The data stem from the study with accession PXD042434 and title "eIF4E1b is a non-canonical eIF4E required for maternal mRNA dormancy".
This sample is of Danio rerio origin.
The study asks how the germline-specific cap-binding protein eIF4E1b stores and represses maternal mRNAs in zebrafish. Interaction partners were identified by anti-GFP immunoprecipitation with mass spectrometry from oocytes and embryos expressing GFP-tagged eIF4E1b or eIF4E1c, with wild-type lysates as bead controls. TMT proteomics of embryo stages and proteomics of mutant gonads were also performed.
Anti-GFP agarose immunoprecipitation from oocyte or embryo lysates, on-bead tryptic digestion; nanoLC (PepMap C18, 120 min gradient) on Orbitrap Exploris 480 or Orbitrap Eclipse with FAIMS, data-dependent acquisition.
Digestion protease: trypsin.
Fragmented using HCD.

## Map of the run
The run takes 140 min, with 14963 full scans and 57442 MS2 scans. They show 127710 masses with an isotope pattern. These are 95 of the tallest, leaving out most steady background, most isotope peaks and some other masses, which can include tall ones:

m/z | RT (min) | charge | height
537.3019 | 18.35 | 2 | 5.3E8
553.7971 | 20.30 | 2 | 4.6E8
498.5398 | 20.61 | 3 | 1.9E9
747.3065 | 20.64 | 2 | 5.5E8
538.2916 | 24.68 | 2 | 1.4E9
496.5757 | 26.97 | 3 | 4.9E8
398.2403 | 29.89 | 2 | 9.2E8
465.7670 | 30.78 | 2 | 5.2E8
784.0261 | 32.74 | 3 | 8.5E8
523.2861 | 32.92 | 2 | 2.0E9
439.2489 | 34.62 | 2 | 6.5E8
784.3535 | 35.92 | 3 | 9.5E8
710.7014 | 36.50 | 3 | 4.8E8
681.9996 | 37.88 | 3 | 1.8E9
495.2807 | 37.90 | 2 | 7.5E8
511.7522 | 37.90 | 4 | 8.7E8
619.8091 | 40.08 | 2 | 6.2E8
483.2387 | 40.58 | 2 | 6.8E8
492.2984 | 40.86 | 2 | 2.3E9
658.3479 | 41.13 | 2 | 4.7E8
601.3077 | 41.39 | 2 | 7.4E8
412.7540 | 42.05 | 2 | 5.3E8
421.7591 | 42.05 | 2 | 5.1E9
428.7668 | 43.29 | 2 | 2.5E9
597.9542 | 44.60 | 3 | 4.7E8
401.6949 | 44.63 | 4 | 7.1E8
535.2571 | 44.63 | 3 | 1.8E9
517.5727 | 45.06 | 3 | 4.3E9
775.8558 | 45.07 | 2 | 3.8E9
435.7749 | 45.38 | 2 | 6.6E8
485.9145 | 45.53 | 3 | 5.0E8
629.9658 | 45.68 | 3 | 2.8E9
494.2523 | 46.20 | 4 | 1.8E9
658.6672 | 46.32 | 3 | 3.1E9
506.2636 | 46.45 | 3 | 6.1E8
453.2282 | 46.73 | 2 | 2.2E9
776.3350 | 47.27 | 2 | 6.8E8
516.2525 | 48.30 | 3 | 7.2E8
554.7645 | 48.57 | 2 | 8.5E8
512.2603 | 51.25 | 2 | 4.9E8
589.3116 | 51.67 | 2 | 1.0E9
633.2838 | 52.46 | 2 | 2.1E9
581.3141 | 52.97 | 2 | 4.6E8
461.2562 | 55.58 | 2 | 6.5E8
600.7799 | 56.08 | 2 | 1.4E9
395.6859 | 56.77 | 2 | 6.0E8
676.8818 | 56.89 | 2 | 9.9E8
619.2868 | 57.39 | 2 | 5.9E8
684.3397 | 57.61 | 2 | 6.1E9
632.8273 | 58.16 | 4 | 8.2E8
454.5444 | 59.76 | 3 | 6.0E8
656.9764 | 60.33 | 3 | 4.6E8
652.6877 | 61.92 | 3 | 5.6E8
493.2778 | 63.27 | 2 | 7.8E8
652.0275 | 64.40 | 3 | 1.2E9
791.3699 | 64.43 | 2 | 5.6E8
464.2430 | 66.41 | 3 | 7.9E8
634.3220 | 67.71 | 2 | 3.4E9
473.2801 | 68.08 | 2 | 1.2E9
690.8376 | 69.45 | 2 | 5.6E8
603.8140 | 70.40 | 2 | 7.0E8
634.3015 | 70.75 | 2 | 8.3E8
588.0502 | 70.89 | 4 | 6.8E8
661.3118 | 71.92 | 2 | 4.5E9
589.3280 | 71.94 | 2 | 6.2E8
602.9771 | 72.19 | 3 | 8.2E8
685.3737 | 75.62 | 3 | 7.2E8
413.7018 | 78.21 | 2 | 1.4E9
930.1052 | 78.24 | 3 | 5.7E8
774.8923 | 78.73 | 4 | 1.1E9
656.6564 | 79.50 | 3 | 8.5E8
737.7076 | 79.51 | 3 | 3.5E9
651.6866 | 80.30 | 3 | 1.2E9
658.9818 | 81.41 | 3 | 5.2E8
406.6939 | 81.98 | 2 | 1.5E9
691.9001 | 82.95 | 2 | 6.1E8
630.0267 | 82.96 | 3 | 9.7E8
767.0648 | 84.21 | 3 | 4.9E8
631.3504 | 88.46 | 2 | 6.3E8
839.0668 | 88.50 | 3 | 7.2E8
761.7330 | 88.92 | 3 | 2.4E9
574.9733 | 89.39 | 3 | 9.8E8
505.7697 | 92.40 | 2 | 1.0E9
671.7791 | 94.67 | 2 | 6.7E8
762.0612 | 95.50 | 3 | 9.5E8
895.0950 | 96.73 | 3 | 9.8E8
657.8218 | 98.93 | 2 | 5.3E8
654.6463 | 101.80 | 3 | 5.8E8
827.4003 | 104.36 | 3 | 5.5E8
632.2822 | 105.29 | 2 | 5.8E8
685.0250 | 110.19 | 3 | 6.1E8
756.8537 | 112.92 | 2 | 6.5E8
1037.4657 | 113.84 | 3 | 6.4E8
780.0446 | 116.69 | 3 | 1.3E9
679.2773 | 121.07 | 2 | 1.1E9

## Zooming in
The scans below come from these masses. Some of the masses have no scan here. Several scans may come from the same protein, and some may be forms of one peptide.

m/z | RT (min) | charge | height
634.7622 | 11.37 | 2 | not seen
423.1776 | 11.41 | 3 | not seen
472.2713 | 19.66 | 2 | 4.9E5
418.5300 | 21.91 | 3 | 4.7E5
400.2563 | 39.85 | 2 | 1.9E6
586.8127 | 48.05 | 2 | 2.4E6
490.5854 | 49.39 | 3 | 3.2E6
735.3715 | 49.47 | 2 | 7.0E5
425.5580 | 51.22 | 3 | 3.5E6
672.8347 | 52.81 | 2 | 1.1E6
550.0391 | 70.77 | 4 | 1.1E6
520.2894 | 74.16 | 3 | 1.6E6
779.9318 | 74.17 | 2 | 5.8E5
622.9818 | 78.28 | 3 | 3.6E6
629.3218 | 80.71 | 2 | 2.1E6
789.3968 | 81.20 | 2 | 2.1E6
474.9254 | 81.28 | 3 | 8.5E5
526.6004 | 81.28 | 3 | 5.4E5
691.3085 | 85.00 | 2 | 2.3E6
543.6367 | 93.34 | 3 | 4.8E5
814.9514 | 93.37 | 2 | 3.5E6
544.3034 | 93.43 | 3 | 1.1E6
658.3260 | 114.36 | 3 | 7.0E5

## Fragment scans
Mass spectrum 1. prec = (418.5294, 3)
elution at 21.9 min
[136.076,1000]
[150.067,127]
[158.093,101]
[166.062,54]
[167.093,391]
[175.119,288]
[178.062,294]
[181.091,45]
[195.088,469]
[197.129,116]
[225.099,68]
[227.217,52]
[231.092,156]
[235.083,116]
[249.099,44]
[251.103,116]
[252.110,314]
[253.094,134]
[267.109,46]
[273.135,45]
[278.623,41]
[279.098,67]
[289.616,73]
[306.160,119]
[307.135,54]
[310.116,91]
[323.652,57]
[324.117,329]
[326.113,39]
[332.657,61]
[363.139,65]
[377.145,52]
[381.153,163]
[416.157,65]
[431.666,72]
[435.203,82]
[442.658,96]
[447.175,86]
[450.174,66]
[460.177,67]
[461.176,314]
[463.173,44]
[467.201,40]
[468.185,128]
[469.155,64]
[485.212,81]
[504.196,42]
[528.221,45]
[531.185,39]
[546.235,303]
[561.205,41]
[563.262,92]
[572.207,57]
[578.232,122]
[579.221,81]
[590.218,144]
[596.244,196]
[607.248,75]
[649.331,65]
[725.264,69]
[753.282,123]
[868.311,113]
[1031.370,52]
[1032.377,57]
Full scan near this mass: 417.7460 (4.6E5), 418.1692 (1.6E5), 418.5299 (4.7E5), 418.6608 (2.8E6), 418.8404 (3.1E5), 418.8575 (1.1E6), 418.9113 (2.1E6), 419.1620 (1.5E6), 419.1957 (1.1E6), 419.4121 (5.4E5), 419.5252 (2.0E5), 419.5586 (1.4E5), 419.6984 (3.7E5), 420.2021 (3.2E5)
Likeliest peptide: no confident match

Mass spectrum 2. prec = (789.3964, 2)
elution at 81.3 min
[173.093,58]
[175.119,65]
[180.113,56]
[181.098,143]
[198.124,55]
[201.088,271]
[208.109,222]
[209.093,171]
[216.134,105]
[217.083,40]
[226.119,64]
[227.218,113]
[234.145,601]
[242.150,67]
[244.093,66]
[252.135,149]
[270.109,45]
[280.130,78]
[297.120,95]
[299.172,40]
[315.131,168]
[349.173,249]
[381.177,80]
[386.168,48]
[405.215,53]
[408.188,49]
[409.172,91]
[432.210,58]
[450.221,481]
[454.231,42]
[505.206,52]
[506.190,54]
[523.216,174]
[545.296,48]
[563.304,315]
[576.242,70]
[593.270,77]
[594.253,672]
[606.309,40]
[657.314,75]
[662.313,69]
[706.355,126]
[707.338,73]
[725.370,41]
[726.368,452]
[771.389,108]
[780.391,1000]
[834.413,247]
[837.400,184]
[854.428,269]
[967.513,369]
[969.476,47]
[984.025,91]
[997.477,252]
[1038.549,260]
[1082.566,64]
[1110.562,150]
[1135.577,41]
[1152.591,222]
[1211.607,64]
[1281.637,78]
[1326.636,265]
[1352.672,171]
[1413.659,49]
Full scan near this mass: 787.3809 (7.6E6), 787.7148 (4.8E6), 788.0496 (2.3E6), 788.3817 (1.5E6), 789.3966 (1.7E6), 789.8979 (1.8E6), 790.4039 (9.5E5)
Likeliest peptide: QPAENALQYLTDSK
Estimated confidence: 99%
Source protein: E1 ubiquitin-activating enzyme (uba1, A0A8M2B975)
Explained peaks: y2 = 234.15, y3 = 349.17, y4 = 450.22, y5 = 563.30, y6 = 726.37, y7 = 854.43, y8 = 967.51, y9 = 1038.55, y10 = 1152.59, y11 = 1281.64, y12 = 1352.67, y13++ = 725.37, b2 = 226.12, y2-H2O = 216.13, y4-H2O = 432.21, y5-H2O = 545.30, y7-NH3 = 837.40, b2-H2O = 208.11, b2-NH3 = 209.09, b3-NH3 = 280.13, b4-H2O = 408.19, b4-NH3 = 409.17, b5-NH3 = 523.22, b6-H2O = 593.27, b6-NH3 = 594.25, b7-H2O = 706.36, b7-NH3 = 707.34, b8-H2O = 834.41, b9-H2O = 997.48, b10-H2O = 1110.56, b11-H2O = 1211.61, b12-H2O = 1326.64, b13-H2O = 1413.66, a2 = 198.12, prec-H2O++ = 780.39, int. AE-CO = 173.09, int. AE = 201.09, int. TD = 217.08, int. LQ = 242.15, int. EN = 244.09, int. AEN-H2O = 297.12, int. NAL = 299.17, int. AEN = 315.13, int. AENA = 386.17, int. LQY = 405.22

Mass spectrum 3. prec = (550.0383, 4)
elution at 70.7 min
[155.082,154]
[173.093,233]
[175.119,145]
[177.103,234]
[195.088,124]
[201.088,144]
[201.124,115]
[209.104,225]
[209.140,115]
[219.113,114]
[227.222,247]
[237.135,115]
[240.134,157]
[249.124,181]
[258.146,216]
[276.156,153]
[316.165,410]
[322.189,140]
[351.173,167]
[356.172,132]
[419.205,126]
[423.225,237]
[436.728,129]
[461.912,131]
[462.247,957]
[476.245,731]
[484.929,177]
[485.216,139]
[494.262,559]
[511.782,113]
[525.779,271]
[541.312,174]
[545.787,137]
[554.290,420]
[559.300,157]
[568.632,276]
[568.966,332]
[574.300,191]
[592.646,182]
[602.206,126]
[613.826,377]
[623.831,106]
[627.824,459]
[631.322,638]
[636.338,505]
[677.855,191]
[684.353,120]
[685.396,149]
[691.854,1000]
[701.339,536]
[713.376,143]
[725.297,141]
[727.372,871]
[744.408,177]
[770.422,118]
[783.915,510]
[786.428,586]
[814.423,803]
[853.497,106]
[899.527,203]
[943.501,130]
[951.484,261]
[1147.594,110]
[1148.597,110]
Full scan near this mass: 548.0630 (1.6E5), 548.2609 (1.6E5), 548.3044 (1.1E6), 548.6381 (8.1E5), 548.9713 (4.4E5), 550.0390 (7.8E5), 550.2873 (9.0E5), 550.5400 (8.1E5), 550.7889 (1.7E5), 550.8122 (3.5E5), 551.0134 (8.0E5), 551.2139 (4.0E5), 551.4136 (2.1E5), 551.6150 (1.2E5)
Likeliest peptide: FDRPGQLHVGFQALHAFEK
Estimated confidence: 99%
Source protein: E1 ubiquitin-activating enzyme (uba1, A0A8M2B975)
Explained peaks: y2 = 276.16, y3 = 423.23, y4 = 494.26, y5 = 631.32, y5++ = 316.17, y6 = 744.41, y8 = 943.50, y9++ = 545.79, y10 = 1147.59, y10++ = 574.30, y11++ = 623.83, y12+++ = 461.91, b3 = 419.21, b6 = 701.34, b6++ = 351.17, b7 = 814.42, b8 = 951.48, b8++ = 476.25, b9++ = 525.78, b10++ = 554.29, b11++ = 627.82, b12++ = 691.85, b13++ = 727.37, b14++ = 783.92, b15+++ = 568.63, b18+++ = 684.35, y2-H2O = 258.15, a7 = 786.43, int. PG = 155.08, int. HA = 209.10, int. HV-CO = 209.14, int. AF = 219.11, int. HV = 237.14, int. ALH = 322.19, int. HAF = 356.17, int. HAFE = 485.22, b15+++ 13C = 568.97, y10 13C = 1148.60

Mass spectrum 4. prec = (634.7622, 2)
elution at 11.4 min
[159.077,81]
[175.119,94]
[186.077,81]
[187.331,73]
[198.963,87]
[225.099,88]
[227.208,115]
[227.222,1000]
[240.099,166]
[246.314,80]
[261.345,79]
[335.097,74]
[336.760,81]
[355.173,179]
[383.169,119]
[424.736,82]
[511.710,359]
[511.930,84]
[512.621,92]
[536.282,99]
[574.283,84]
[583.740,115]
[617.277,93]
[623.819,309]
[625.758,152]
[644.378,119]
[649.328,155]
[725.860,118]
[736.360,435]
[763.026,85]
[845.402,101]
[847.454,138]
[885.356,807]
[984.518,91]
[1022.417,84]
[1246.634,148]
Likeliest peptide: TGSHC[+45.9877]SSSNSVR at M+1
Estimated confidence: 90%
Source protein: E1 ubiquitin-activating enzyme (uba1, A0A8M2B975)
Explained peaks: y1 = 175.12, y6 = 649.33, y7 = 736.36, y8 = 885.36, y9 = 1022.42, y9++ = 511.71, y11++ = 583.74, b2 = 159.08, b4 = 383.17, a4 = 355.17

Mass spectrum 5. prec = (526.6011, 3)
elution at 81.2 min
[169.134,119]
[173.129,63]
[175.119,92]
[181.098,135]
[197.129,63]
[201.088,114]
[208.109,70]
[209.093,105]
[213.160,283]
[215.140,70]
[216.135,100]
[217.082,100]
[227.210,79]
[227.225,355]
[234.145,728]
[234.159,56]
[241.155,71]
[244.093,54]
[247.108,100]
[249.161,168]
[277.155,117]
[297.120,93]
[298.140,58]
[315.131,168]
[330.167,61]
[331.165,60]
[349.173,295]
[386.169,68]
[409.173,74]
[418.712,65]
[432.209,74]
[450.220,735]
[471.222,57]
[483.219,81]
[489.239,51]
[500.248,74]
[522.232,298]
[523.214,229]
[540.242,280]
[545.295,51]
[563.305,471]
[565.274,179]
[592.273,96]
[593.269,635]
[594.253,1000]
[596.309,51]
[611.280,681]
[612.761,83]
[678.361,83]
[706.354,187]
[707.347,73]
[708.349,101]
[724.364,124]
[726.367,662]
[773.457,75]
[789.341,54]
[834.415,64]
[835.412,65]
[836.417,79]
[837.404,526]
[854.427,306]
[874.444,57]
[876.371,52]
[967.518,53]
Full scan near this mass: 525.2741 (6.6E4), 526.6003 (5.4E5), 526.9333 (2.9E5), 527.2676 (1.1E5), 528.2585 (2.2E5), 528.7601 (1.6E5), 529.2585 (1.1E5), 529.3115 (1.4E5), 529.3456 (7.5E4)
Same neutral mass as scan 2, in a different charge state and at about the same time. The peaks in common include scan 2's y2, y3, y4, y5, y6, y7 and y8.
Likeliest peptide: QPAENALQYLTDSK
Estimated confidence: 99%
Source protein: E1 ubiquitin-activating enzyme (uba1, A0A8M2B975)
Explained peaks: y2 = 234.15, y3 = 349.17, y4 = 450.22, y5 = 563.31, y6 = 726.37, y7 = 854.43, y8 = 967.52, b5 = 540.24, b6 = 611.28, b7 = 724.36, y2-H2O = 216.14, y3-H2O = 331.17, y4-H2O = 432.21, y5-H2O = 545.30, y7-H2O = 836.42, y7-NH3 = 837.40, y7-H2O++ = 418.71, b2-H2O = 208.11, b2-NH3 = 209.09, b4-NH3 = 409.17, b5-H2O = 522.23, b5-NH3 = 523.21, b6-H2O = 593.27, b6-NH3 = 594.25, b7-H2O = 706.35, b8-H2O = 834.42, int. LT-H2O = 197.13, int. AE = 201.09, int. LT = 215.14, int. TD = 217.08, int. EN = 244.09, int. YL-CO = 249.16, int. YL = 277.16, int. AEN-H2O = 297.12, int. PAE = 298.14, int. AEN = 315.13, int. LTD = 330.17, int. AENA = 386.17, int. PAENA = 483.22, int. PAENAL = 596.31, b8-H2O 13C = 835.41

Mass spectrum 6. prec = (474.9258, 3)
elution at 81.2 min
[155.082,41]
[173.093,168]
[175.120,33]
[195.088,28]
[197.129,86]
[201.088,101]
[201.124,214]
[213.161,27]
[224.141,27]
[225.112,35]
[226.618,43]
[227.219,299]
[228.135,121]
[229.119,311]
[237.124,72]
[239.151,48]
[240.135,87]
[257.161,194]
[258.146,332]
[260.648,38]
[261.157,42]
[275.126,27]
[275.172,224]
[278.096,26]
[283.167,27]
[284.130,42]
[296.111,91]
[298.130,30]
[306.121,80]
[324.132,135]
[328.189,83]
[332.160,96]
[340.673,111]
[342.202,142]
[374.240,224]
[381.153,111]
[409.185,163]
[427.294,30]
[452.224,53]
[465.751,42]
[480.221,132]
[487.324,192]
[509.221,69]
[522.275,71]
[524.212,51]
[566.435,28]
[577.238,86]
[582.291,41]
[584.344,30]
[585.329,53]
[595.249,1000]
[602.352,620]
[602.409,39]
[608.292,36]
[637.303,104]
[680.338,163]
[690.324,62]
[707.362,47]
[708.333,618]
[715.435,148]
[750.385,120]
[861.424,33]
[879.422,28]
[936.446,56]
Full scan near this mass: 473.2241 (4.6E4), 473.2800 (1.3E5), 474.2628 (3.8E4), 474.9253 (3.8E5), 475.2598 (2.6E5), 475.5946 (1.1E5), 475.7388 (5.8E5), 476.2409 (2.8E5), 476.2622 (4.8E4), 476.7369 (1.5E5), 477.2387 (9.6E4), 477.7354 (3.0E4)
Likeliest peptide: ADHGVDILDLVQK
Estimated confidence: 99%
Source protein: Protein arginine N-methyltransferase 3 (prmt3, Q566T5)
Explained peaks: y2 = 275.17, y3 = 374.24, y4 = 487.32, y5 = 602.35, y6 = 715.44, b3 = 324.13, b4 = 381.15, b5 = 480.22, b6 = 595.25, b6++ = 298.13, b7 = 708.33, b9 = 936.45, y2-H2O = 257.16, y2-NH3 = 258.15, y5-H2O = 584.34, y5-NH3 = 585.33, b3-H2O = 306.12, b6-H2O = 577.24, b7-H2O = 690.32, a5 = 452.22, a7 = 680.34, int. HG = 195.09, int. DI-CO = 201.12, int. LV = 213.16, int. VQ = 228.14, int. DI = 229.12, int. VDI = 328.19, int. DIL = 342.20, int. DHGV = 409.19

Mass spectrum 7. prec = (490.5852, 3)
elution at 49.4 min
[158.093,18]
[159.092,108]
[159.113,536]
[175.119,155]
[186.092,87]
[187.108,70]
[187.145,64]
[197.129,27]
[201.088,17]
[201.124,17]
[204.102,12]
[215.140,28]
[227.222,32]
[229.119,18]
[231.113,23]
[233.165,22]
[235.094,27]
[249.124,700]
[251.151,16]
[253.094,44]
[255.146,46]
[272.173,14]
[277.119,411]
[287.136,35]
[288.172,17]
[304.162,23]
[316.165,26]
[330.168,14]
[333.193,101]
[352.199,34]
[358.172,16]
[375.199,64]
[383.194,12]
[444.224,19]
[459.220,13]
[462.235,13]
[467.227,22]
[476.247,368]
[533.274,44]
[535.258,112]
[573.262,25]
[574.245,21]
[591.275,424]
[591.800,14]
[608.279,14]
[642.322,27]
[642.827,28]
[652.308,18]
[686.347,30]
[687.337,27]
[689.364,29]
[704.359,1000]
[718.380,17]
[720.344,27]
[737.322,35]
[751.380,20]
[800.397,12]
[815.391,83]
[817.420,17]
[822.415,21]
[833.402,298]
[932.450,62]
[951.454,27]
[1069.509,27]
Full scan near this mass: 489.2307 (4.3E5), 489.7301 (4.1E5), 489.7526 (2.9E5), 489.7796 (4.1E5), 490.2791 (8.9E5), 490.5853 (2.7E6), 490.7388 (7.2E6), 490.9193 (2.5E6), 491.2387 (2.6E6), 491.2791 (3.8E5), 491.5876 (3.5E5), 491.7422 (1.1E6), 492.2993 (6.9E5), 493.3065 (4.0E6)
Likeliest peptide: SVTLHDQGVAEWK
Estimated confidence: 99%
Source protein: E1 ubiquitin-activating enzyme (uba1, A0A8M2B975)
Explained peaks: y2 = 333.19, y3 = 462.24, y4 = 533.27, y6 = 689.36, y7 = 817.42, y8 = 932.45, y9 = 1069.51, y9++ = 535.26, y10++ = 591.80, y11++ = 642.32, b2 = 187.11, y2-NH3 = 316.17, y3-H2O = 444.22, y7-NH3 = 800.40, a2 = 159.11, int. TLH = 352.20, int. TLHD = 467.23, W immonium = 159.09, y11++ 13C = 642.83
Another precursor seems to contribute: FELDTAER, charge 2, m/z 490.74; its peaks: y1 = 175.12, b2 = 277.12, y2 = 304.16, y3 = 375.20, y4 = 476.25, y5 = 591.28, y6 = 704.36, y7 = 833.40

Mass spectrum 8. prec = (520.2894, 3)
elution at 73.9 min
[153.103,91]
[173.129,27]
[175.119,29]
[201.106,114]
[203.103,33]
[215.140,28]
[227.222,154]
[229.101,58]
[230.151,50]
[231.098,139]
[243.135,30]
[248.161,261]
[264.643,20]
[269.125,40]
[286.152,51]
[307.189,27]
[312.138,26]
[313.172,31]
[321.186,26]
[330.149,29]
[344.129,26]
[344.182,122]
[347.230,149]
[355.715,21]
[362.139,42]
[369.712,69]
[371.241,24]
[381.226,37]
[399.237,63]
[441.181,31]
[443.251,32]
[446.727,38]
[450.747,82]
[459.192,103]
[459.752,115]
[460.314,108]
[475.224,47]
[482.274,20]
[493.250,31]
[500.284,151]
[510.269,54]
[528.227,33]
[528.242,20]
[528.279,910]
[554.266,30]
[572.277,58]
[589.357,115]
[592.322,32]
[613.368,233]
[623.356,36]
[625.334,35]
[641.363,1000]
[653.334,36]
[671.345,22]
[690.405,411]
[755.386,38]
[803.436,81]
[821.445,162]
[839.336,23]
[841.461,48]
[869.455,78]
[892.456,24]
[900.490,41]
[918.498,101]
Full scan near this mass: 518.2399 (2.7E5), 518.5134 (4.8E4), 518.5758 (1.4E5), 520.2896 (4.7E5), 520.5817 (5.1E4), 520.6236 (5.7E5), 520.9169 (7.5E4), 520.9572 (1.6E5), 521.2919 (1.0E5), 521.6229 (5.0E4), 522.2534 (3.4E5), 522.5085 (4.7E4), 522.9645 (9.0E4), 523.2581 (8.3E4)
Likeliest peptide: ERLELPMTEIVTK
Estimated confidence: 99%
Source protein: E1 ubiquitin-activating enzyme (uba1, A0A8M2B975)
Explained peaks: y2 = 248.16, y3 = 347.23, y4 = 460.31, y5 = 589.36, y6 = 690.41, y7 = 821.45, y8 = 918.50, y8++ = 459.75, b2 = 286.15, b3 = 399.24, b4 = 528.28, b4++ = 264.64, b5 = 641.36, b5++ = 321.19, b6++ = 369.71, b7 = 869.46, y2-H2O = 230.15, y7-H2O = 803.44, y8-H2O = 900.49, y8-H2O++ = 450.75, b2-NH3 = 269.13, b3-H2O = 381.23, b4-H2O = 510.27, b5-H2O = 623.36, a3 = 371.24, a4 = 500.28, a5 = 613.37, a7 = 841.46, int. PM-CO = 201.11, int. TE-CO = 203.10, int. LE-CO = 215.14, int. PM = 229.10, int. TE = 231.10, int. LE = 243.14, int. PMT-H2O = 312.14, int. PMT = 330.15, int. MTE-H2O = 344.13, int. TEI = 344.18, int. MTE = 362.14, int. TEIV = 443.25, int. PMTE = 459.19, int. MTEI = 475.22, int. PMTEI = 572.28, int. PMTEIV = 671.35

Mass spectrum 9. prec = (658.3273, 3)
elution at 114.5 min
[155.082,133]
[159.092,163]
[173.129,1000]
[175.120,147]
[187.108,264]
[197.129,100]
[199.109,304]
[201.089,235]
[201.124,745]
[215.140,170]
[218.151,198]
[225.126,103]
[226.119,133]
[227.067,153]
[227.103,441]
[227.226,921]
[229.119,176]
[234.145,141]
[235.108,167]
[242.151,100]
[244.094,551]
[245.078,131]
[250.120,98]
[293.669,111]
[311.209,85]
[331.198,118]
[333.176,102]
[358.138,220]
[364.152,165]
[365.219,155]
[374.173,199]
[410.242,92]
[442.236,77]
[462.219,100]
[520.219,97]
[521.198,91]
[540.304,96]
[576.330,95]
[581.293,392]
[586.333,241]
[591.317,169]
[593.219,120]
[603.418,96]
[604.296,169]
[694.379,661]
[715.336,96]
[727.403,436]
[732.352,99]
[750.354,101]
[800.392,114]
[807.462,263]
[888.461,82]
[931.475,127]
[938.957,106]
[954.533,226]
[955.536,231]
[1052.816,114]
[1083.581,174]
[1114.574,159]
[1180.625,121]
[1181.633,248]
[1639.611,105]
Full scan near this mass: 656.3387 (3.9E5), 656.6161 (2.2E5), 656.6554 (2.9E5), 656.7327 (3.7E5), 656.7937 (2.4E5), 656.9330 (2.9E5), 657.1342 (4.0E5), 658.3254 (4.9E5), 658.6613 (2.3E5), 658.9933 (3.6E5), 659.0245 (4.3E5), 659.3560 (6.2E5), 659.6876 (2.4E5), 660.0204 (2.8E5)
Likeliest peptide: SLSSSMAEPEFLLTDFAK
Estimated confidence: 99%
Source protein: E1 ubiquitin-activating enzyme (uba1, A0A8M2B975)
Explained peaks: y2 = 218.15, y3 = 365.22, y5 = 581.29, y6 = 694.38, y7 = 807.46, y8 = 954.53, y9 = 1083.58, y10 = 1180.63, b2 = 201.12, b5 = 462.22, a2 = 173.13, int. TDF = 364.15, int. PEF = 374.17, y8 13C = 955.54

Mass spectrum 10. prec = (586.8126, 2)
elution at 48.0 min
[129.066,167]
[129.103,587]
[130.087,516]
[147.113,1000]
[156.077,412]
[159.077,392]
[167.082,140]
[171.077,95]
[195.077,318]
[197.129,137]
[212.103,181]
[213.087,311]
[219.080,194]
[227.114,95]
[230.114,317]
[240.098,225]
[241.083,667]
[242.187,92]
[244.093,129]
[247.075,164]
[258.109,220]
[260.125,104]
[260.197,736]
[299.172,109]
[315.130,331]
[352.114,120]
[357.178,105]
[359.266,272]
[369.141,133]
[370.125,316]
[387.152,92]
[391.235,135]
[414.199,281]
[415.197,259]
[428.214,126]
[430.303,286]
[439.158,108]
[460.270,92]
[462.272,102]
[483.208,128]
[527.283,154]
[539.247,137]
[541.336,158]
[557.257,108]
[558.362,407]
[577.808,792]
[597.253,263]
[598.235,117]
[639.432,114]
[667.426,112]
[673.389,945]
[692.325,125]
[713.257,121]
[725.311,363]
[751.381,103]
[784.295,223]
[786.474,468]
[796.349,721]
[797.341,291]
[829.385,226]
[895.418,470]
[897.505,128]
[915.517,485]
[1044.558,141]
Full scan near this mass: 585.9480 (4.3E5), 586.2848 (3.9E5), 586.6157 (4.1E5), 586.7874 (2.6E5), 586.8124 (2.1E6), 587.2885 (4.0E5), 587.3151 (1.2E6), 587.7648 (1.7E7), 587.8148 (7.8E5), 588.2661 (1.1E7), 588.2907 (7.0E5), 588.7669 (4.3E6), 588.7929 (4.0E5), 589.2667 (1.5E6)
Likeliest peptide: QEELDQAVIK
Estimated confidence: 99%
Source protein: E1 ubiquitin-activating enzyme (uba1, A0A8M2B975)
Explained peaks: y1 = 147.11, y2 = 260.20, y3 = 359.27, y4 = 430.30, y5 = 558.36, y6 = 673.39, y7 = 786.47, y8 = 915.52, y9 = 1044.56, b2 = 258.11, b3 = 387.15, y1-H2O = 129.10, y1-NH3 = 130.09, y2-H2O = 242.19, y5-NH3 = 541.34, y8-H2O = 897.51, b2-H2O = 240.10, b2-NH3 = 241.08, b3-H2O = 369.14, b3-NH3 = 370.13, b4-NH3 = 483.21, b5-H2O = 597.25, b5-NH3 = 598.24, b6-H2O = 725.31, b7-H2O = 796.35, b7-NH3 = 797.34, b8-H2O = 895.42, a2 = 230.11, prec-H2O++ = 577.81, int. DQ = 244.09, int. QAV = 299.17, int. DQA = 315.13, int. LDQ = 357.18, int. DQAV = 414.20, int. LDQA = 428.21
Another precursor seems to contribute: DMVHDDAPFK, charge 2, m/z 587.76; its peaks: b2 = 247.08, y3 = 391.24, y4 = 462.27, y6 = 692.33, b6 = 713.26, b7 = 784.30, y7 = 829.39

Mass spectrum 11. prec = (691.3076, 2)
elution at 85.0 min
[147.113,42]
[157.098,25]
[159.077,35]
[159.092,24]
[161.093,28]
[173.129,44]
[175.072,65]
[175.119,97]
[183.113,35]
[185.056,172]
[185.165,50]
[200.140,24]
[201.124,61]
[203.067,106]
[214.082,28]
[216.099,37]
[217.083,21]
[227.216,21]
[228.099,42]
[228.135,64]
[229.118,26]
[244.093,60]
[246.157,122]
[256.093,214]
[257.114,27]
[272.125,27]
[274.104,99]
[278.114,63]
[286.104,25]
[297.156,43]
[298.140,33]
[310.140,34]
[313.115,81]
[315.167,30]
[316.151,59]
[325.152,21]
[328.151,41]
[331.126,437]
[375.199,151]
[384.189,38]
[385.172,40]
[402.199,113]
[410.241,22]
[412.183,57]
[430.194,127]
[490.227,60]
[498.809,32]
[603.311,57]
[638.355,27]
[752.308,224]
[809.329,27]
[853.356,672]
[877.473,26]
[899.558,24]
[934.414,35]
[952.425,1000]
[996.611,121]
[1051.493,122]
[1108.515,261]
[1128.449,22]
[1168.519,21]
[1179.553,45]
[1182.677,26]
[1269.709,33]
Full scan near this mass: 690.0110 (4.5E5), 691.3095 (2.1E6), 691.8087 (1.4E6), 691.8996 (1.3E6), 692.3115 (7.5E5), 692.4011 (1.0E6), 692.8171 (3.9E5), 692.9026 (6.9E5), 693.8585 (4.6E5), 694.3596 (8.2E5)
Likeliest peptide: DSAGVVTC[+45.9877]LDEAR
Estimated confidence: 90%
Source protein: E1 ubiquitin-activating enzyme (uba1, A0A8M2B975)
Explained peaks: y1 = 175.12, y2 = 246.16, y3 = 375.20, y4 = 490.23, y5 = 603.31, y6 = 752.31, y7 = 853.36, y8 = 952.43, y9 = 1051.49, y10 = 1108.52, y11 = 1179.55, b2 = 203.07, b3 = 274.10, b4 = 331.13, b5 = 430.19, y8-H2O = 934.41, b2-H2O = 185.06, b3-H2O = 256.09, b4-H2O = 313.12, b5-H2O = 412.18, a2 = 175.07, a5 = 402.20, int. GV = 157.10, int. SA = 159.08, int. VT-CO = 173.13, int. VT-H2O = 183.11, int. VT = 201.12, int. SAG = 216.10, int. AGV = 228.14, int. LD = 229.12, int. SAGV = 315.17

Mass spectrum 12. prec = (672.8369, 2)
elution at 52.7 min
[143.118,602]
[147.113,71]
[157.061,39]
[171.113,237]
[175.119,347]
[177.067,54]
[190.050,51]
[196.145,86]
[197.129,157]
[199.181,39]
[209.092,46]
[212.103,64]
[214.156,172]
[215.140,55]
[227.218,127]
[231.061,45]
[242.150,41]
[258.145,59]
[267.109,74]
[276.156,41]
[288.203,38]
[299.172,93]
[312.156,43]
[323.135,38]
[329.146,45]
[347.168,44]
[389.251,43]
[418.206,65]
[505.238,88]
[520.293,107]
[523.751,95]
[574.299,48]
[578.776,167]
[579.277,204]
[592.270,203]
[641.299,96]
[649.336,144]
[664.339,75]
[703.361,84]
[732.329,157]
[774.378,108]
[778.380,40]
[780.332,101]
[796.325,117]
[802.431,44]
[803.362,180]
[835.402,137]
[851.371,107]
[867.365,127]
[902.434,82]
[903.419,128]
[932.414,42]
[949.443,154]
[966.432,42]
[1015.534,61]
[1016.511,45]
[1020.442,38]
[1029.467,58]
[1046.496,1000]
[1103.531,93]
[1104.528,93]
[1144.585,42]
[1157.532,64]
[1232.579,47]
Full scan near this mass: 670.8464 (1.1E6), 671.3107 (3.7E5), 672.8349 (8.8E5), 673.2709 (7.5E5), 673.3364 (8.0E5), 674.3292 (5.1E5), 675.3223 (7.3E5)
Likeliest peptide: GIQPNGEEMTLR
Estimated confidence: 99%
Source protein: E1 ubiquitin-activating enzyme (uba1, A0A8M2B975)
Explained peaks: y1 = 175.12, y2 = 288.20, y3 = 389.25, y4 = 520.29, y5 = 649.34, y6 = 778.38, y7 = 835.40, y7++ = 418.21, y8 = 949.44, y9 = 1046.50, y9++ = 523.75, b2 = 171.11, b3 = 299.17, y8-NH3 = 932.41, y9-NH3 = 1029.47, y10-NH3 = 1157.53, y10-H2O++ = 578.78, a2 = 143.12, int. TL-H2O = 197.13, int. PN = 212.10, int. IQ-CO = 214.16, int. TL = 215.14, int. IQ = 242.15, y10-H2O++ 13C = 579.28

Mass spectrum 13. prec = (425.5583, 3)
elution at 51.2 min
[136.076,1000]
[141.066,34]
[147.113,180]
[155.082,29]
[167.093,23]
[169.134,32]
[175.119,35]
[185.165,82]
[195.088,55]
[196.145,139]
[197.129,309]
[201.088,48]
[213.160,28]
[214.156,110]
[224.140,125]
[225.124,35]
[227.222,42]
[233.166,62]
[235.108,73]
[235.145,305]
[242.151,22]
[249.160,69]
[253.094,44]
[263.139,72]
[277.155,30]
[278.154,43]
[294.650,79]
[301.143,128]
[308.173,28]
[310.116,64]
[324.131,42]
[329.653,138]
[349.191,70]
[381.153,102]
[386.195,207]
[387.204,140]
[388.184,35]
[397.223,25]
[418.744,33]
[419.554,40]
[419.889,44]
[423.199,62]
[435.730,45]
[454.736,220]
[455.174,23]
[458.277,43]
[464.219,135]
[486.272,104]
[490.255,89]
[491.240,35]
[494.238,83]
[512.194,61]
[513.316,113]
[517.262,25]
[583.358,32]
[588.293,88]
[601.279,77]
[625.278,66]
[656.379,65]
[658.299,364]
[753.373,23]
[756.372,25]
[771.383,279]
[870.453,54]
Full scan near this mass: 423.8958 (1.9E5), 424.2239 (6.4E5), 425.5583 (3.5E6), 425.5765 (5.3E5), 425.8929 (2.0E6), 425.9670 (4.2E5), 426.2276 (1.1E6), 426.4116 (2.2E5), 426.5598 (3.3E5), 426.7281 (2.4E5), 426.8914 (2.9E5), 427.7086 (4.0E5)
Likeliest peptide: QLYVLGHDAMK
Estimated confidence: 99%
Source protein: E1 ubiquitin-activating enzyme (uba1, A0A8M2B975)
Explained peaks: y1 = 147.11, y2 = 278.15, y3 = 349.19, y4 = 464.22, y5 = 601.28, y5++ = 301.14, y6 = 658.30, y6++ = 329.65, y7 = 771.38, y7++ = 386.20, y8 = 870.45, y8++ = 435.73, y9++ = 517.26, b2 = 242.15, y7-H2O = 753.37, b2-H2O = 224.14, b2-NH3 = 225.12, b3-H2O = 387.20, b3-NH3 = 388.18, b4-H2O = 486.27, b6-H2O = 656.38, b7-H2O++ = 397.22, b8-H2O++ = 454.74, b9-H2O++ = 490.26, a2 = 214.16, prec-H2O+++ = 419.55, int. GH-CO = 167.09, int. VL-CO = 185.17, int. GH = 195.09, int. VL = 213.16, int. YV-CO = 235.15, int. LY-CO = 249.16, int. HD = 253.09, int. YV = 263.14, int. LY = 277.16, int. LGH = 308.17, int. GHD = 310.12, int. HDA = 324.13, int. GHDA = 381.15, int. LGHD = 423.20, int. HDAM = 455.17, Y immonium = 136.08, prec-H2O+++ 13C = 419.89

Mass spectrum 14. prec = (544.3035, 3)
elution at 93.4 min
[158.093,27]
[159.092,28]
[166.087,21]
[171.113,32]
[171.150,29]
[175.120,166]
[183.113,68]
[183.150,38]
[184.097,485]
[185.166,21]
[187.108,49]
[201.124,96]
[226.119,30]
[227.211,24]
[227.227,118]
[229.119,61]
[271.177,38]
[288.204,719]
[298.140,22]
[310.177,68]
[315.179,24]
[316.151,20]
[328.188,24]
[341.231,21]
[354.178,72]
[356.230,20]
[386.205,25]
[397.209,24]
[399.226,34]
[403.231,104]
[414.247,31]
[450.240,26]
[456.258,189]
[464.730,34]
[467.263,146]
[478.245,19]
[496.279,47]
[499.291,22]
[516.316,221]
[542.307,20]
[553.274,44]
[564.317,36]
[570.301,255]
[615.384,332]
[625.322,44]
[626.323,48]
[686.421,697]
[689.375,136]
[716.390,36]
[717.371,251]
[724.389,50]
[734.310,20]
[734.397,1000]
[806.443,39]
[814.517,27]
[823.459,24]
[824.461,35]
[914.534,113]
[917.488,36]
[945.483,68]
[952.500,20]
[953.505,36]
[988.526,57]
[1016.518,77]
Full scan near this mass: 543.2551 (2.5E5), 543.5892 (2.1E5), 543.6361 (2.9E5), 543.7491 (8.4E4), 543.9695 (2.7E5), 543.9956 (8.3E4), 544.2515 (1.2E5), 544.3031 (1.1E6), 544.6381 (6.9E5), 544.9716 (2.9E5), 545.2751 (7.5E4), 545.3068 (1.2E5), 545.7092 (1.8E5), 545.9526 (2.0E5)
Likeliest peptide: LPGAQPLEVVESVYK at M+2
Estimated confidence: 90%
Source protein: E1 ubiquitin-activating enzyme (uba1, A0A8M2B975)
Explained peaks: y2 = 310.18, y4 = 496.28, y5 = 625.32, y6 = 724.39, y7 = 823.46, y8 = 952.50, b5 = 467.26, b6 = 564.32, b8 = 806.44, y7-H2O++ = 403.23, b5-NH3 = 450.24, a2 = 183.15, y5 13C = 626.32, y7 13C = 824.46, y8 13C = 953.51

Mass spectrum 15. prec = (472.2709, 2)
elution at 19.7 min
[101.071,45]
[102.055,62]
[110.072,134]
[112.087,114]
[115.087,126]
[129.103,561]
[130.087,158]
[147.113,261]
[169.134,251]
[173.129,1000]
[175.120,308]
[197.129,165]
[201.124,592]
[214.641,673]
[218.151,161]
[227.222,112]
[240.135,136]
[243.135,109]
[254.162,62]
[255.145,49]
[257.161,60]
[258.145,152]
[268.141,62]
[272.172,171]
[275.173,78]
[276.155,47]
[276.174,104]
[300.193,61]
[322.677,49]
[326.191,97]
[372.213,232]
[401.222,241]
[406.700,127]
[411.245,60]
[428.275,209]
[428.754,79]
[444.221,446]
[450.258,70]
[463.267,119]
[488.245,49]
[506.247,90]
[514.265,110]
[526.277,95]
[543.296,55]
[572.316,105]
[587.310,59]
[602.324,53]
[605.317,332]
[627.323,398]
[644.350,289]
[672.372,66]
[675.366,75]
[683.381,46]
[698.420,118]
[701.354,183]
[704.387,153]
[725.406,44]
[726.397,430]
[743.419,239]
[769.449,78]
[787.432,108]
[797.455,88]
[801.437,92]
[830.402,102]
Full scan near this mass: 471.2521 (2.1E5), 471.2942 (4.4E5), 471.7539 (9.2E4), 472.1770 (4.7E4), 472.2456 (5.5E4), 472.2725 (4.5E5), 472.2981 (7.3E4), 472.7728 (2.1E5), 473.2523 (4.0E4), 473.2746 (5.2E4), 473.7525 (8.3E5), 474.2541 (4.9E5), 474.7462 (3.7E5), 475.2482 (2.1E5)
Likeliest peptide: SLVTDRPR
Estimated confidence: 99%
Source protein: E1 ubiquitin-activating enzyme (uba1, A0A8M2B975)
Explained peaks: y1 = 175.12, y2 = 272.17, y3 = 428.28, y5 = 644.35, y5++ = 322.68, y6 = 743.42, y6++ = 372.21, y7++ = 428.75, b2 = 201.12, b3 = 300.19, b6 = 672.37, y2-H2O = 254.16, y2-NH3 = 255.15, y3-NH3 = 411.25, y4-NH3 = 526.28, y5-NH3 = 627.32, y6-H2O = 725.41, y6-NH3 = 726.40, a2 = 173.13, prec-H2O++ = 463.27, R-NH3 immonium = 112.09

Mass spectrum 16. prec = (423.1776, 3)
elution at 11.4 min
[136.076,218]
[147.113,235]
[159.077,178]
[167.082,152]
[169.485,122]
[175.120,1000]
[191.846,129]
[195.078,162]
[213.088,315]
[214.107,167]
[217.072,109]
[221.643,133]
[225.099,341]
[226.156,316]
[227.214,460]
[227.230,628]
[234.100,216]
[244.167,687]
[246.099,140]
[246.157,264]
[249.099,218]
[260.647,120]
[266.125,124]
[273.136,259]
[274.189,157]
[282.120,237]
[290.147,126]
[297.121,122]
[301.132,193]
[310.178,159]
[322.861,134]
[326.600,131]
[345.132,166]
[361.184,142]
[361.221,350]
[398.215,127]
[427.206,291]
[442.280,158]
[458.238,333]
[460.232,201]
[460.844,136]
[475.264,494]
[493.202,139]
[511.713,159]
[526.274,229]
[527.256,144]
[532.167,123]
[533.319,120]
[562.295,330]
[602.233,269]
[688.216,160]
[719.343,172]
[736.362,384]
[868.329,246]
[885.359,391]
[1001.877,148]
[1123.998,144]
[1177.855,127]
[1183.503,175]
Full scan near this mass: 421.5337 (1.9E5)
Likeliest peptide: TGSHC[+45.9877]SSSNSVR
Estimated confidence: 90%
Source protein: E1 ubiquitin-activating enzyme (uba1, A0A8M2B975)
Explained peaks: y1 = 175.12, y2 = 274.19, y3 = 361.22, y4 = 475.26, y5 = 562.30, y7 = 736.36, y8 = 885.36, y9++ = 511.71, b2 = 159.08, b5 = 532.17, y4-NH3 = 458.24, y5-NH3++ = 273.14, y8-NH3 = 868.33, b7-H2O = 688.22, int. GSH = 282.12

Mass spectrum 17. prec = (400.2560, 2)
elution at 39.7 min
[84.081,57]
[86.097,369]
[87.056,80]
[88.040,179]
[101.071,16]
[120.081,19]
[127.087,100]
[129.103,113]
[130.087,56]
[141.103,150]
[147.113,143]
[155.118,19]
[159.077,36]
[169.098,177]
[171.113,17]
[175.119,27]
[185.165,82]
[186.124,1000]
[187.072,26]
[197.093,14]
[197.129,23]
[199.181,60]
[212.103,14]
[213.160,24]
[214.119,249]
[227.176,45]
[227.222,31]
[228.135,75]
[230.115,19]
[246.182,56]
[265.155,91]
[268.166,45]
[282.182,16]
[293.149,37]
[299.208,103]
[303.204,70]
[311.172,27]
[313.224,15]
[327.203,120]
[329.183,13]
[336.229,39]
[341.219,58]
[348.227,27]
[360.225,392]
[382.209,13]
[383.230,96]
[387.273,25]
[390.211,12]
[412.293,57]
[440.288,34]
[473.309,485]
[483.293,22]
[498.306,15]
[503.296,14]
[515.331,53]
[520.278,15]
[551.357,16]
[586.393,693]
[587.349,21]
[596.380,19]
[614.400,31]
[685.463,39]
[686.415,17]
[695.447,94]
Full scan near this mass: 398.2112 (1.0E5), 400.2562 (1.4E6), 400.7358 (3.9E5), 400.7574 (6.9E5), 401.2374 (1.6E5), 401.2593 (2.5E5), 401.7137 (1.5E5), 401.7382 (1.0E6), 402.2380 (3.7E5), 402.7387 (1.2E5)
Likeliest peptide: NVILGGVK
Estimated confidence: 99%
Source protein: E1 ubiquitin-activating enzyme (uba1, A0A8M2B975)
Explained peaks: y1 = 147.11, y2 = 246.18, y3 = 303.20, y4 = 360.23, y5 = 473.31, y6 = 586.39, y7 = 685.46, b2 = 214.12, b3 = 327.20, b4 = 440.29, y1-H2O = 129.10, y1-NH3 = 130.09, b2-NH3 = 197.09, a1 = 87.06, a2 = 186.12, a3 = 299.21, a4 = 412.29, int. LG = 171.11, int. VI-CO = 185.17, int. IL-CO = 199.18, int. VI = 213.16, int. IL = 227.18, int. LGG = 228.14, int. ILGG = 341.22, K-NH3 immonium = 84.08, L/I immonium = 86.10

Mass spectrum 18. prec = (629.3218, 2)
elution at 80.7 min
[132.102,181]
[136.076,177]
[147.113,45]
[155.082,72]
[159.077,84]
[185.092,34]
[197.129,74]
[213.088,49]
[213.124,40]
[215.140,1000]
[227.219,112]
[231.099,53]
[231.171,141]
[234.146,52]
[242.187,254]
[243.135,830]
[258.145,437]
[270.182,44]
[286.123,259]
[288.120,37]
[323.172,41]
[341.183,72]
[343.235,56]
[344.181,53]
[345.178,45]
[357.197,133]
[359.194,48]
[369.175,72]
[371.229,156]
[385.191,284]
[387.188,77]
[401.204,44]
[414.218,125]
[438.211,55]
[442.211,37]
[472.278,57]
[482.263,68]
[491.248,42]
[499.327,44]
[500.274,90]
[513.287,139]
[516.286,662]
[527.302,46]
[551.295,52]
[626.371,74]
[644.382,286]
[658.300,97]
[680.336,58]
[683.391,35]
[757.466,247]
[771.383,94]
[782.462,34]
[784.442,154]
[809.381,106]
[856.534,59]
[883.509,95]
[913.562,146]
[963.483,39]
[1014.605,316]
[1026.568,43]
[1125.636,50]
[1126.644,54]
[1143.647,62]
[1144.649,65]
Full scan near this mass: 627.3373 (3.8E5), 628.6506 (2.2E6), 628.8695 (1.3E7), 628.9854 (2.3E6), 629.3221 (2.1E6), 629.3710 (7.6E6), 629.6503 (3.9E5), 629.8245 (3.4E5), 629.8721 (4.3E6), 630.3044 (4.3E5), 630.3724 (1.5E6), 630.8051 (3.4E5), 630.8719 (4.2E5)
Compared with scan 13, the neutral mass is about 17.02 Da lighter. Shared peaks include that scan's y1, y6 and y7.
Likeliest peptide: [Gln->pyro-Glu]-QLYVLGHDAMK
Estimated confidence: 90%
Source protein: E1 ubiquitin-activating enzyme (uba1, A0A8M2B975)
Explained peaks: y1 = 147.11, y6 = 658.30, y7 = 771.38, a2 = 197.13, Y immonium = 136.08
Another precursor seems to contribute: HTQALEELTEQLEQSK, charge 3, m/z 628.65; its peaks: y2 = 234.15, b4 = 438.21, y4 = 491.25, b5 = 551.30, b6 = 680.34, b7 = 809.38

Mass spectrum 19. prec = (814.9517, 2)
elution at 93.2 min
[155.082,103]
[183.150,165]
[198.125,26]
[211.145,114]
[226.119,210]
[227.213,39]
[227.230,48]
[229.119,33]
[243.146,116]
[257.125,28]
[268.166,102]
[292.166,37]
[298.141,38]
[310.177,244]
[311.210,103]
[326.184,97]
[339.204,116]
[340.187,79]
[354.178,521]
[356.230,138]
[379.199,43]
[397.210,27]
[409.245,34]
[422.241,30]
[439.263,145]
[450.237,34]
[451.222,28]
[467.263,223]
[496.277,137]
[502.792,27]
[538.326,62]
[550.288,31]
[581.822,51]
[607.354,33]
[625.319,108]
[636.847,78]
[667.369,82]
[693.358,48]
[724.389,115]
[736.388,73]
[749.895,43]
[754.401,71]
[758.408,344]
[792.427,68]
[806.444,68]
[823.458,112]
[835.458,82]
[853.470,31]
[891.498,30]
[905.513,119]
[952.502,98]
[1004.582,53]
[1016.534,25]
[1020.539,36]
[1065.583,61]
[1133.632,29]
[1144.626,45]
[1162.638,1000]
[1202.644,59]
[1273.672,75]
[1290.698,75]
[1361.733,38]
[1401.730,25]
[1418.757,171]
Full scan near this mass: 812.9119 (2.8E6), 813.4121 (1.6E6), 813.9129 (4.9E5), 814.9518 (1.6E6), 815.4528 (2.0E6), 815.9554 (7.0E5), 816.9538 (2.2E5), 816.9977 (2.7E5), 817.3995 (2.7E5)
Likeliest peptide: LPGAQPLEVVESVYK
Estimated confidence: 99%
Source protein: E1 ubiquitin-activating enzyme (uba1, A0A8M2B975)
Explained peaks: y2 = 310.18, y3 = 409.25, y4 = 496.28, y5 = 625.32, y6 = 724.39, y7 = 823.46, y8 = 952.50, y9 = 1065.58, y10 = 1162.64, y10++ = 581.82, y11 = 1290.70, y12 = 1361.73, y13 = 1418.76, y14++ = 758.41, b2 = 211.15, b3 = 268.17, b4 = 339.20, b5 = 467.26, b8 = 806.44, b9 = 905.51, b10 = 1004.58, b11 = 1133.63, y2-H2O = 292.17, y10-H2O = 1144.63, y11-NH3 = 1273.67, y11-H2O++ = 636.85, y13-NH3 = 1401.73, y14-NH3++ = 749.90, b5-NH3 = 450.24, b12-H2O = 1202.64, a2 = 183.15, a4 = 311.21, int. PG = 155.08, int. QP-CO = 198.13, int. QP = 226.12, int. EV = 229.12, int. GAQ = 257.13, int. PLE = 340.19, int. PGAQ = 354.18, int. PLEVV = 538.33, int. PLEVVE = 667.37

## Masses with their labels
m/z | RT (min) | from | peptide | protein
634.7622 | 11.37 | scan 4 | TGSHC[+45.9877]SSSNSVR at M+1 | uba1
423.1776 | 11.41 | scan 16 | TGSHC[+45.9877]SSSNSVR | uba1
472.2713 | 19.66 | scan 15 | SLVTDRPR | uba1
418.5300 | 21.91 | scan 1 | unknown | -
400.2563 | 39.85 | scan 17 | NVILGGVK | uba1
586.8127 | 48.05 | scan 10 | QEELDQAVIK | uba1
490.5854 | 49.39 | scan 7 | SVTLHDQGVAEWK | uba1
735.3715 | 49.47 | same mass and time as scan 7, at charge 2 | SVTLHDQGVAEWK | uba1
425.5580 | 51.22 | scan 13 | QLYVLGHDAMK | uba1
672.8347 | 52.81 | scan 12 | GIQPNGEEMTLR | uba1
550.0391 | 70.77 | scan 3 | FDRPGQLHVGFQALHAFEK | uba1
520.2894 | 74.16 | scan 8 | ERLELPMTEIVTK | uba1
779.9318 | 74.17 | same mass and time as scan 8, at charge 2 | ERLELPMTEIVTK | uba1
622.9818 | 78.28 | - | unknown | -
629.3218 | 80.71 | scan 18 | [Gln->pyro-Glu]-QLYVLGHDAMK | uba1
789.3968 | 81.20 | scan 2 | QPAENALQYLTDSK | uba1
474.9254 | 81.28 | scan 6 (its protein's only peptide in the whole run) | ADHGVDILDLVQK | prmt3 (rests on one peptide)
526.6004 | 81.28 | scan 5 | QPAENALQYLTDSK | uba1
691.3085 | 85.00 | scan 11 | DSAGVVTC[+45.9877]LDEAR | uba1
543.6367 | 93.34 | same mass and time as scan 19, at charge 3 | LPGAQPLEVVESVYK | uba1
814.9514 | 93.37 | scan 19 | LPGAQPLEVVESVYK | uba1
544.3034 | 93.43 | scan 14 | LPGAQPLEVVESVYK at M+2 | uba1
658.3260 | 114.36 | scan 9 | SLSSSMAEPEFLLTDFAK | uba1

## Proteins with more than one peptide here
- Scans 2, 3, 4, 5, 7, 8, 9, 10, 11, 12, 13, 14, 15, 16, 17, 18 and 19: 13 peptides of E1 ubiquitin-activating enzyme (uba1, A0A8M2B975). These scans cover residues 19-30, 58-68, 90-110, 227-239, 305-341, 375-384, 658-671, 679-701, 962-973 and 1009-1021 of its 1058 residues.